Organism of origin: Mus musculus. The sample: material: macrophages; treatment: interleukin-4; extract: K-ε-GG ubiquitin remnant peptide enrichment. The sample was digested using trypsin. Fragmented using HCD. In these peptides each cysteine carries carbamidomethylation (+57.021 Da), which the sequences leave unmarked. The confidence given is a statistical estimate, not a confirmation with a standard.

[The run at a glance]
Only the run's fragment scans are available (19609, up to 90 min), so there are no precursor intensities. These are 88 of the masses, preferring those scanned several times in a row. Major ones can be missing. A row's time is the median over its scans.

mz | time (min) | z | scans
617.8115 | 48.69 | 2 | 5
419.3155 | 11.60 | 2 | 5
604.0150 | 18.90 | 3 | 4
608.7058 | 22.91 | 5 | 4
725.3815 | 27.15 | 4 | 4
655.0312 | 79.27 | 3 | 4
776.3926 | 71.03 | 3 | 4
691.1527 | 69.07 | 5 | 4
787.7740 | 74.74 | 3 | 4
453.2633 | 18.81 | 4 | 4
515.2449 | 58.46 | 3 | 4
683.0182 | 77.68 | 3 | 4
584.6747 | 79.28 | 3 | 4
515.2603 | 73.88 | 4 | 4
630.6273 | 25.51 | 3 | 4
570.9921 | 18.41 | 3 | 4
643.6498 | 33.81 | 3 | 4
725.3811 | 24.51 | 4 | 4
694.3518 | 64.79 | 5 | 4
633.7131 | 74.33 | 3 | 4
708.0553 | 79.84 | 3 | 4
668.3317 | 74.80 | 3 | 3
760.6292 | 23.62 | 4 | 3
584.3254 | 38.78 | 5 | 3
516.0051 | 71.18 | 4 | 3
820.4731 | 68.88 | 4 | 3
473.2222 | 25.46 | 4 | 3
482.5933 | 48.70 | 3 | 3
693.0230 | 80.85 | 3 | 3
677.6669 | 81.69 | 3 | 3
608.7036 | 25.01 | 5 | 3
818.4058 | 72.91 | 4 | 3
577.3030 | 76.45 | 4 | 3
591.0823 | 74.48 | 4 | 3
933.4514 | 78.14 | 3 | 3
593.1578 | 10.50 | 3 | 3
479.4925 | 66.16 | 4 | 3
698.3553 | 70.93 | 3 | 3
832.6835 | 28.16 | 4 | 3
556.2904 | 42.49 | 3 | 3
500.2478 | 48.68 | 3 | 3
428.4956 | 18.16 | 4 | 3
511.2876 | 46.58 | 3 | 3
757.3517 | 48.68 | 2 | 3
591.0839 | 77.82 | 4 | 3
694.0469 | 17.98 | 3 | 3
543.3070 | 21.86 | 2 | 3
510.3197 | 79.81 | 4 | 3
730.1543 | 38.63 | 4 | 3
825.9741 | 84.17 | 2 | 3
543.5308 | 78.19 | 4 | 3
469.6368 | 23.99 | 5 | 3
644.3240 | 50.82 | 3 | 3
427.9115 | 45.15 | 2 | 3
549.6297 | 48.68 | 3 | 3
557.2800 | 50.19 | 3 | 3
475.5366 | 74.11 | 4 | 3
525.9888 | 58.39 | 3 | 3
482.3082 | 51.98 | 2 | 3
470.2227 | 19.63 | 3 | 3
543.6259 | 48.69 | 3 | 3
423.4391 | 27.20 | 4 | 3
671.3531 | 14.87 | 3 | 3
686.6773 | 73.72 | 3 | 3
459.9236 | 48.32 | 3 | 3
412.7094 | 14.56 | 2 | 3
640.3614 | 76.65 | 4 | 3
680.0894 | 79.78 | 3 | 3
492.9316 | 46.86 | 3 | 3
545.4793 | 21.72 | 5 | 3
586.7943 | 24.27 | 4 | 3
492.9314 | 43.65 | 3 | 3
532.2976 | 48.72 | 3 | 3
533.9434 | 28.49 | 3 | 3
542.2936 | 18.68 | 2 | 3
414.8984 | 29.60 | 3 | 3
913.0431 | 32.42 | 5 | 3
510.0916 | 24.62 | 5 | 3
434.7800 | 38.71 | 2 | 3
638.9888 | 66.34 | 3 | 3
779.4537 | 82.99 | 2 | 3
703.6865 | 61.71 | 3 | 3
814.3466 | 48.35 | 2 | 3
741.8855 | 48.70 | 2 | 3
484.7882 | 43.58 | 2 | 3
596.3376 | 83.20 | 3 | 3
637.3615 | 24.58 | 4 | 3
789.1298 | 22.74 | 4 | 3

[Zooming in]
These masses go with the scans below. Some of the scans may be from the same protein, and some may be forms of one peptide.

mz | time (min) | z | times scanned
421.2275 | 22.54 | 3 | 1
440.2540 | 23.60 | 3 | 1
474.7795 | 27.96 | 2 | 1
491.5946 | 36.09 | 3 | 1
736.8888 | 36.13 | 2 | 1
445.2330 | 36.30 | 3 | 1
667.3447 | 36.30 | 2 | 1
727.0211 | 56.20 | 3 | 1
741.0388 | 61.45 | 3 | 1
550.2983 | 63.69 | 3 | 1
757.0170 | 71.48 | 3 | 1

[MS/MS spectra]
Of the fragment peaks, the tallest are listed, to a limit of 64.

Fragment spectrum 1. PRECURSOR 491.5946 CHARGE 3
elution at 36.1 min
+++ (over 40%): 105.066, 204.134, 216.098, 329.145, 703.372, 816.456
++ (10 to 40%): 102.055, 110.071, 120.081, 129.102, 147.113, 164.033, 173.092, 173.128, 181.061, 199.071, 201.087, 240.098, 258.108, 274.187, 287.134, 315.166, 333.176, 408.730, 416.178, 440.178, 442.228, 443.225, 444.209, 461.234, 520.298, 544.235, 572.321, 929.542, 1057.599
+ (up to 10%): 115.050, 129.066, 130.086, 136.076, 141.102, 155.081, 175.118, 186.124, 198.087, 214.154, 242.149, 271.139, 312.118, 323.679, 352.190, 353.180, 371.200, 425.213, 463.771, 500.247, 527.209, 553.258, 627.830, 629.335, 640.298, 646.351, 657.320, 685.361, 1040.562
Marked peaks: {"imm E": 102.055, "y1-H2O": 129.102, "y1-NH3": 130.086, "y1": 147.113, "int AE-CO": 173.092, "y2-H2O": 186.124, "b2-H2O": 198.087, "b2-NH3": 199.071, "int AE": 201.087, "y2": 204.134, "int QL-CO": 214.154, "b2": 216.098, "int EQ-H2O": 240.098, "int QL": 242.149, "int EQ": 258.108, "b3": 287.134, "y3-H2O": 315.166, "int QAE": 329.145, "y3": 333.176, "y5++": 352.190, "y6++": 408.730, "b4": 416.178, "int AEQL": 442.228, "y4-H2O": 443.225, "y4-NH3": 444.209, "y4": 461.234, "int K(gg)QE": 500.247, "y8-H2O++": 520.298, "b5-NH3": 527.209, "b5": 544.235, "b6-NH3": 640.298, "b6": 657.320, "y5-H2O": 685.361, "y5": 703.372, "y6": 816.456, "y7": 929.542, "y8-NH3": 1040.562, "y8": 1057.599}
Peptide call: SQAEQLLK(gg)QEGK, probability 0.99

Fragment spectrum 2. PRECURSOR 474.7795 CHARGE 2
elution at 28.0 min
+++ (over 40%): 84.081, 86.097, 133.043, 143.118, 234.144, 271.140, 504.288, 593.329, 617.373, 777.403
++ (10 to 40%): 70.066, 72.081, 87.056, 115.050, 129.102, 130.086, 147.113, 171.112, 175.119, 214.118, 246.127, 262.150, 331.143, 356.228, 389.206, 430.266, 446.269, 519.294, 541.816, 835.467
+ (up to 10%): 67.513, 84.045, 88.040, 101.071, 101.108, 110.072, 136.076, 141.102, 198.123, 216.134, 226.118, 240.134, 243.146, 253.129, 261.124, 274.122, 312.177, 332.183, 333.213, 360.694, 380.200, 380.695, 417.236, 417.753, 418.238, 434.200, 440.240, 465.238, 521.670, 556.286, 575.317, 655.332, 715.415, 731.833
Marked peaks: {"imm P": 70.066, "imm V": 72.081, "imm K-NH3": 84.081, "imm L/I": 86.097, "imm K": 101.108, "y1-H2O": 129.102, "y1-NH3": 130.086, "imm Y": 136.076, "y1": 147.113, "y2-H2O": 216.134, "y2": 234.144, "y3": 333.213, "b2": 356.228, "y6++": 418.238, "y4": 430.266, "b3": 519.294, "y5-H2O": 575.317, "y5": 593.329, "b5": 715.415, "y6": 835.467}
Peptide call: LK(gg)YPVSK, probability 0.99

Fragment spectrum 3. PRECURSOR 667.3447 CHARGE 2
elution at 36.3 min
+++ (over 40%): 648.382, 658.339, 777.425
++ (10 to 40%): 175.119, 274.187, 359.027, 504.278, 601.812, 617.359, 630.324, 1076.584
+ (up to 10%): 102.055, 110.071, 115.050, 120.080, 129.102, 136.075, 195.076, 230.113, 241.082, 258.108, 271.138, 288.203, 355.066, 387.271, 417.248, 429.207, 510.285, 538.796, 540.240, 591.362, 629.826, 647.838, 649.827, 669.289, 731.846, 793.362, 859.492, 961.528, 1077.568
Marked peaks: {"imm E": 102.055, "int GG": 115.050, "imm F": 120.080, "y1": 175.119, "a2": 230.113, "b2-NH3": 241.082, "b2": 258.108, "y2": 274.187, "y3": 387.271, "int GFIV": 417.248, "int EGK(gg)": 429.207, "y8++": 510.285, "y9++": 538.796, "b4-NH3": 540.240, "y5": 591.362, "y6": 648.382, "precursor-H2O++": 658.339, "b5-NH3": 669.289, "y7": 777.425, "y9": 1076.584}
Peptide call: QEGK(gg)EGGFIVR, probability 0.99

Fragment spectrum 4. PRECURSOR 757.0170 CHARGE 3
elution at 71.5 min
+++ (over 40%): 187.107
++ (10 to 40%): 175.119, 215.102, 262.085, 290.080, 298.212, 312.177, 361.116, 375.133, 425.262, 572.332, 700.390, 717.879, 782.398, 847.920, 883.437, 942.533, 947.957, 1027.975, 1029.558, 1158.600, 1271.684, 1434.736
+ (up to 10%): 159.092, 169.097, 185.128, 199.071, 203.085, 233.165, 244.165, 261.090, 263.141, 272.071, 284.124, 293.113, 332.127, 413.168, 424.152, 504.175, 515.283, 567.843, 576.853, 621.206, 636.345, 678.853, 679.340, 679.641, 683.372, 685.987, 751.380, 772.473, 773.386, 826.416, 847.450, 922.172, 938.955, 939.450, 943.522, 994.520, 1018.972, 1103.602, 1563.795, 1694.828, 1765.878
Marked peaks: {"y1": 175.119, "a2": 187.107, "int AM": 203.085, "b2": 215.102, "int ME": 261.090, "int CE-CO": 262.085, "int CE-H2O": 272.071, "int CE": 290.080, "int EY": 293.113, "y2": 312.177, "int EAM": 332.127, "int CEA": 361.116, "b3": 375.133, "int MEY": 424.152, "y3": 425.262, "b4": 504.175, "y7++": 515.283, "y4": 572.332, "y9++": 636.345, "y5": 700.390, "y10++": 717.879, "y11-H2O++": 773.386, "y11++": 782.398, "y12++": 847.920, "y13++": 883.437, "y14-H2O++": 938.955, "y14-NH3++": 939.450, "y6": 942.533, "y14++": 947.957, "y15-H2O++": 1018.972, "y15++": 1027.975, "y7": 1029.558, "y8": 1158.600, "y9": 1271.684, "y10": 1434.736, "y11": 1563.795, "y12": 1694.828, "y13": 1765.878}
Peptide call: DVCEAMEYLESK(gg)QFLHR, probability 0.99

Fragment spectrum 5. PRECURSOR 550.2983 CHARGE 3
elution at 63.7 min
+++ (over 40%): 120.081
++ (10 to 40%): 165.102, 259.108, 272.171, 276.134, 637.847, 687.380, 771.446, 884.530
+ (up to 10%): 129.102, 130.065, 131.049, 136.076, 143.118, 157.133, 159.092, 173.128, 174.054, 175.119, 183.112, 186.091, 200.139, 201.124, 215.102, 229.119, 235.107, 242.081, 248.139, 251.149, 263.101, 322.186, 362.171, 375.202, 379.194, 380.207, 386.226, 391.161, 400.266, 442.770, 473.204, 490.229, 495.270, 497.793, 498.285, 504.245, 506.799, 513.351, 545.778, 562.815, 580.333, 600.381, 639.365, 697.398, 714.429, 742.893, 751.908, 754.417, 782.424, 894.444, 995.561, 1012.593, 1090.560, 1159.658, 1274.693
Marked peaks: {"imm F": 120.081, "int SL-CO": 173.128, "y1": 175.119, "int SL-H2O": 183.112, "int SL": 201.124, "int VD": 215.102, "int DF-CO": 235.107, "a2": 248.139, "b2-NH3": 259.108, "int DF": 263.101, "y2": 272.171, "b2": 276.134, "int VDF": 362.171, "b3": 375.202, "y7++": 386.226, "int DFQ": 391.161, "y3": 400.266, "y8++": 442.770, "b4-NH3": 473.204, "b4": 490.229, "y9-H2O++": 497.793, "y9-NH3++": 498.285, "int DFQL": 504.245, "y9++": 506.799, "y4": 513.351, "y10++": 580.333, "y5": 600.381, "y11++": 637.847, "y12++": 687.380, "y6-NH3": 697.398, "y6": 714.429, "y13-NH3++": 742.893, "y7-NH3": 754.417, "y7": 771.446, "y8": 884.530, "y9-NH3": 995.561, "y9": 1012.593, "y10": 1159.658, "y11": 1274.693}
Peptide call: FQVDFQLGNSLKPR, probability 0.99

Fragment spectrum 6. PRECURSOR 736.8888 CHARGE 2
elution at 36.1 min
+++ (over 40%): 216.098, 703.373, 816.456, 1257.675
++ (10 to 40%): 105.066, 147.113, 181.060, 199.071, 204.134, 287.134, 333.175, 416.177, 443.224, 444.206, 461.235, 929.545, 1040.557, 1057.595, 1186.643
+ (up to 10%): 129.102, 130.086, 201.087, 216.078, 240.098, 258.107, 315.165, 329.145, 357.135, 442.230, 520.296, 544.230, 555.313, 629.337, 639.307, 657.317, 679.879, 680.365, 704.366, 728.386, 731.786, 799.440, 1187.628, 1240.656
Same neutral mass as scan 1, at another charge and at about the same time. The peaks in common include that scan's y1, y2, y3, y4, y5, y6, y7 and y8.
Marked peaks: {"y1-H2O": 129.102, "y1-NH3": 130.086, "y1": 147.113, "b2-NH3": 199.071, "int AE": 201.087, "y2": 204.134, "b2": 216.098, "int EQ-H2O": 240.098, "int EQ": 258.107, "b3": 287.134, "y3-H2O": 315.165, "int QAE": 329.145, "y3": 333.175, "b4": 416.177, "int AEQL": 442.230, "y4-H2O": 443.224, "y4-NH3": 444.206, "y4": 461.235, "y8-H2O++": 520.296, "b5": 544.230, "y10++": 629.337, "b6-H2O": 639.307, "b6": 657.317, "y5": 703.373, "y6": 816.456, "y7": 929.545, "y8": 1057.595, "y9": 1186.643, "y10-NH3": 1240.656, "y10": 1257.675}
Peptide call: SQAEQLLK(gg)QEGK, probability 0.99

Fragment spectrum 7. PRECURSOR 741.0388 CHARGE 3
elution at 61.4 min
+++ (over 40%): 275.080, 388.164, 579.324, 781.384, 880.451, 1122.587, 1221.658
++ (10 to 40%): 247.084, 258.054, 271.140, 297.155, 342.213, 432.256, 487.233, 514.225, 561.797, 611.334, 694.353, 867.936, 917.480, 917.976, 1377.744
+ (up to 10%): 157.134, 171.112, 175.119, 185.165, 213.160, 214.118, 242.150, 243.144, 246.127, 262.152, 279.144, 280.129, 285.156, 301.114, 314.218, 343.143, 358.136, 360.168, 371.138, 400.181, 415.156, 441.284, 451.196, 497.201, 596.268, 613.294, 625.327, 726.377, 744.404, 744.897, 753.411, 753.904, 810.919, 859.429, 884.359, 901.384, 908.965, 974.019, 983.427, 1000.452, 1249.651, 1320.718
Marked peaks: {"int GL": 171.112, "y1": 175.119, "int LV-CO": 185.165, "int LV": 213.160, "int VN": 214.118, "a2": 247.084, "b2-NH3": 258.054, "y2": 262.152, "b2": 275.080, "int QGV": 285.156, "int DQG": 301.114, "int VK(gg)-CO": 314.218, "int VK(gg)": 342.213, "int NDQ": 358.136, "a3": 360.168, "b3-NH3": 371.138, "b3": 388.164, "int DQGV": 400.181, "int NDQG": 415.156, "y4": 432.256, "int VVK(gg)": 441.284, "b4": 487.233, "y9++": 561.797, "y5": 579.324, "y10++": 611.334, "y6": 694.353, "y13-H2O++": 744.404, "y13-NH3++": 744.897, "y13++": 753.411, "y7": 781.384, "y14++": 810.919, "y15-NH3++": 859.429, "y15++": 867.936, "y8": 880.451, "b8-NH3": 884.359, "b8": 901.384, "y16-NH3++": 908.965, "y16++": 917.480, "y16++ 13C": 917.976, "y17++": 974.019, "b9-NH3": 983.427, "b9": 1000.452, "y9": 1122.587, "y10": 1221.658, "y11": 1320.718, "y12": 1377.744}
Peptide call: NCLVNDQGVVK(gg)VSDFGLSR, probability 0.99

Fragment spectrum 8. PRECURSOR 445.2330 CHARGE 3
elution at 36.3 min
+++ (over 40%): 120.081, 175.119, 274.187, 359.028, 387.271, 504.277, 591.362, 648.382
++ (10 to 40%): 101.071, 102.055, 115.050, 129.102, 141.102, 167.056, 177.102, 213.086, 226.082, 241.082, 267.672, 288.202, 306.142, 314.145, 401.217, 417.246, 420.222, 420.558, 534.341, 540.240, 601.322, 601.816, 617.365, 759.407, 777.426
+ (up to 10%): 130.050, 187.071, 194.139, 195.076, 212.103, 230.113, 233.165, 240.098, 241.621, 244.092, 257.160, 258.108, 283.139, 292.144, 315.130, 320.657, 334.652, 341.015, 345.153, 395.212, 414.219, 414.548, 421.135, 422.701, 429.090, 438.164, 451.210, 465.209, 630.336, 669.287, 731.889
Same neutral mass as scan 3, in a different charge state and at about the same time. Shared peaks include that scan's b2, y1, y2, y3, y5, y6 and y7.
Marked peaks: {"a1": 101.071, "imm E": 102.055, "int GG": 115.050, "imm F": 120.081, "y1": 175.119, "int EG": 187.071, "y3++": 194.139, "int EGG-H2O": 226.082, "a2": 230.113, "b2-H2O": 240.098, "b2-NH3": 241.082, "int EGG": 244.092, "y2-NH3": 257.160, "b2": 258.108, "y4++": 267.672, "y2": 274.187, "b3": 315.130, "b5-H2O++": 334.652, "y3": 387.271, "b8-H2O++": 465.209, "y4": 534.341, "b4-NH3": 540.240, "y5": 591.362, "y6": 648.382, "b5-NH3": 669.287, "y7-H2O": 759.407, "y7": 777.426}
Peptide call: QEGK(gg)EGGFIVR, probability 0.99

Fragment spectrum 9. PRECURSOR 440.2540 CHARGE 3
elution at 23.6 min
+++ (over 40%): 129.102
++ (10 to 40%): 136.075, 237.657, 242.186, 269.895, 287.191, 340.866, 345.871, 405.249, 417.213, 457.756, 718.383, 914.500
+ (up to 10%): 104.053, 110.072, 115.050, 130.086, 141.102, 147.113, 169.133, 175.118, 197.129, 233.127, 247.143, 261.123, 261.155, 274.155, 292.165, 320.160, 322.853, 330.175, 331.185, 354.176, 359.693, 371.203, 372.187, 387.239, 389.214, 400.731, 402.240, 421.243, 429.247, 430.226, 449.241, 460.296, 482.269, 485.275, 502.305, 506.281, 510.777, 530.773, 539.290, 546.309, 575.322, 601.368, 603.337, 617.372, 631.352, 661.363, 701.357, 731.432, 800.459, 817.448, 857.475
Marked peaks: {"y1-H2O": 129.102, "y1-NH3": 130.086, "imm Y": 136.075, "y1": 147.113, "b2": 242.186, "y2": 261.155, "y5++": 359.693, "y3-H2O": 371.203, "y3-NH3": 372.187, "b3-H2O": 387.239, "y3": 389.214, "b3": 405.249, "int VSK(gg)": 429.247, "y7-NH3++": 449.241, "y7++": 457.756, "b4-NH3": 485.275, "b4": 502.305, "y8-NH3++": 530.773, "y8++": 539.290, "b5": 601.368, "y9++": 603.337, "y4": 631.352, "y5-NH3": 701.357, "y5": 718.383, "y6": 817.448, "y7": 914.500}
Peptide call: LKYPVSK(gg)QNK, probability 0.99

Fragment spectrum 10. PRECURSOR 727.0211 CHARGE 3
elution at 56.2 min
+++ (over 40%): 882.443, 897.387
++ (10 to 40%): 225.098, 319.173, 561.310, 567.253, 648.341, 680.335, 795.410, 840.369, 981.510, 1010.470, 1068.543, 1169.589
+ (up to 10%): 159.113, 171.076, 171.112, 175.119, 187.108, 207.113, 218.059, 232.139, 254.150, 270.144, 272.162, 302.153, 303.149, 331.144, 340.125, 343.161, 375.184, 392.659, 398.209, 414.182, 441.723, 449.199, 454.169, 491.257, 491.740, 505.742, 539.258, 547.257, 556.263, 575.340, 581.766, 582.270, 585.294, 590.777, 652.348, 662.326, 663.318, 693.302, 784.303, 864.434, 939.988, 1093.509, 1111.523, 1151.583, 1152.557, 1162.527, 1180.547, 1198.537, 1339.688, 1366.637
Marked peaks: {"int SV-CO": 159.113, "int GI": 171.112, "y1": 175.119, "int SV": 187.108, "int CG": 218.059, "b2": 225.098, "y2": 232.139, "int GIT-H2O": 254.150, "int GIT": 272.162, "y3": 319.173, "int ICG": 331.144, "b3": 340.125, "int DNI": 343.161, "y6++": 398.209, "y7++": 441.723, "b8++": 449.199, "b4": 454.169, "y8++": 491.257, "b9++": 505.742, "a5": 539.258, "b10-H2O++": 547.257, "b10++": 556.263, "y4": 561.310, "b5": 567.253, "y10++": 585.294, "b11-H2O++": 590.777, "y5": 648.341, "b6-H2O": 662.326, "b6": 680.335, "y6": 795.410, "b7": 840.369, "y7-H2O": 864.434, "y7": 882.443, "b8": 897.387, "y8": 981.510, "b9": 1010.470, "y9": 1068.543, "b10-H2O": 1093.509, "b10": 1111.523, "y10-H2O": 1151.583, "y10-NH3": 1152.557, "y10": 1169.589, "b11-H2O": 1180.547, "y12": 1339.688, "b13-H2O": 1366.637}
Peptide call: SHDNIICGITSVSFSK(gg)SGR, probability 0.99

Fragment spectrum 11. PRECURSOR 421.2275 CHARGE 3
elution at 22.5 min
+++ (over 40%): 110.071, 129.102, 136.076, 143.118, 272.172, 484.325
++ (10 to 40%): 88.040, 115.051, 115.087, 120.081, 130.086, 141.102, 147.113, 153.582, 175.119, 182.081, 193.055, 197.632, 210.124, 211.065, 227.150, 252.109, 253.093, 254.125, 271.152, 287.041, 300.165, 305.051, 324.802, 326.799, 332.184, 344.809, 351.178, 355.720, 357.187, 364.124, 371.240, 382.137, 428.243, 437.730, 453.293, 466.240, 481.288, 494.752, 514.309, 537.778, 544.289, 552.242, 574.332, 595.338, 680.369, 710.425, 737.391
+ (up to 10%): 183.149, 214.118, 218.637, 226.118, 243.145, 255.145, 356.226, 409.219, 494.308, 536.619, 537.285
Marked peaks: {"imm D": 88.040, "imm H": 110.071, "a2": 143.118, "y1": 175.119, "y2-NH3": 255.145, "y2": 272.172, "y5++": 355.720, "int EHD-H2O": 364.124, "int EHD": 382.137, "y3": 514.309, "b5": 552.242, "y5": 710.425}
Peptide call: GIEHDPVK(gg)PR, probability 0.90

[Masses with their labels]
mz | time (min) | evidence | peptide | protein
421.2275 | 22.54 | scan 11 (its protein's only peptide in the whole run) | GIEHDPVK(gg)PR | Polh (rests on one peptide)
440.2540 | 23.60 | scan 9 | LKYPVSK(gg)QNK | Btk
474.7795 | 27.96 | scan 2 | LK(gg)YPVSK | Btk
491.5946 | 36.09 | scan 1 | SQAEQLLK(gg)QEGK | Btk
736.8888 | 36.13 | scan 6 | SQAEQLLK(gg)QEGK | Btk
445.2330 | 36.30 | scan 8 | QEGK(gg)EGGFIVR | Btk
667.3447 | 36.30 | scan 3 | QEGK(gg)EGGFIVR | Btk
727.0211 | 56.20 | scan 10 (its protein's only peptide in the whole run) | SHDNIICGITSVSFSK(gg)SGR | Gnb1 (rests on one peptide)
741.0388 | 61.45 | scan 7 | NCLVNDQGVVK(gg)VSDFGLSR | Btk
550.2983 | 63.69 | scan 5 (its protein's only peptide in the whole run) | FQVDFQLGNSLKPR | Lgals8 (rests on one peptide)
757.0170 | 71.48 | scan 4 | DVCEAMEYLESK(gg)QFLHR | Btk

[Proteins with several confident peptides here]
- Scans 1, 2, 3, 4, 6, 7, 8 and 9: 6 peptides of Tyrosine-protein kinase BTK (Btk, P35991). These scans cover residues 289-307, 373-382, 504-520 and 526-544 of its 659 residues.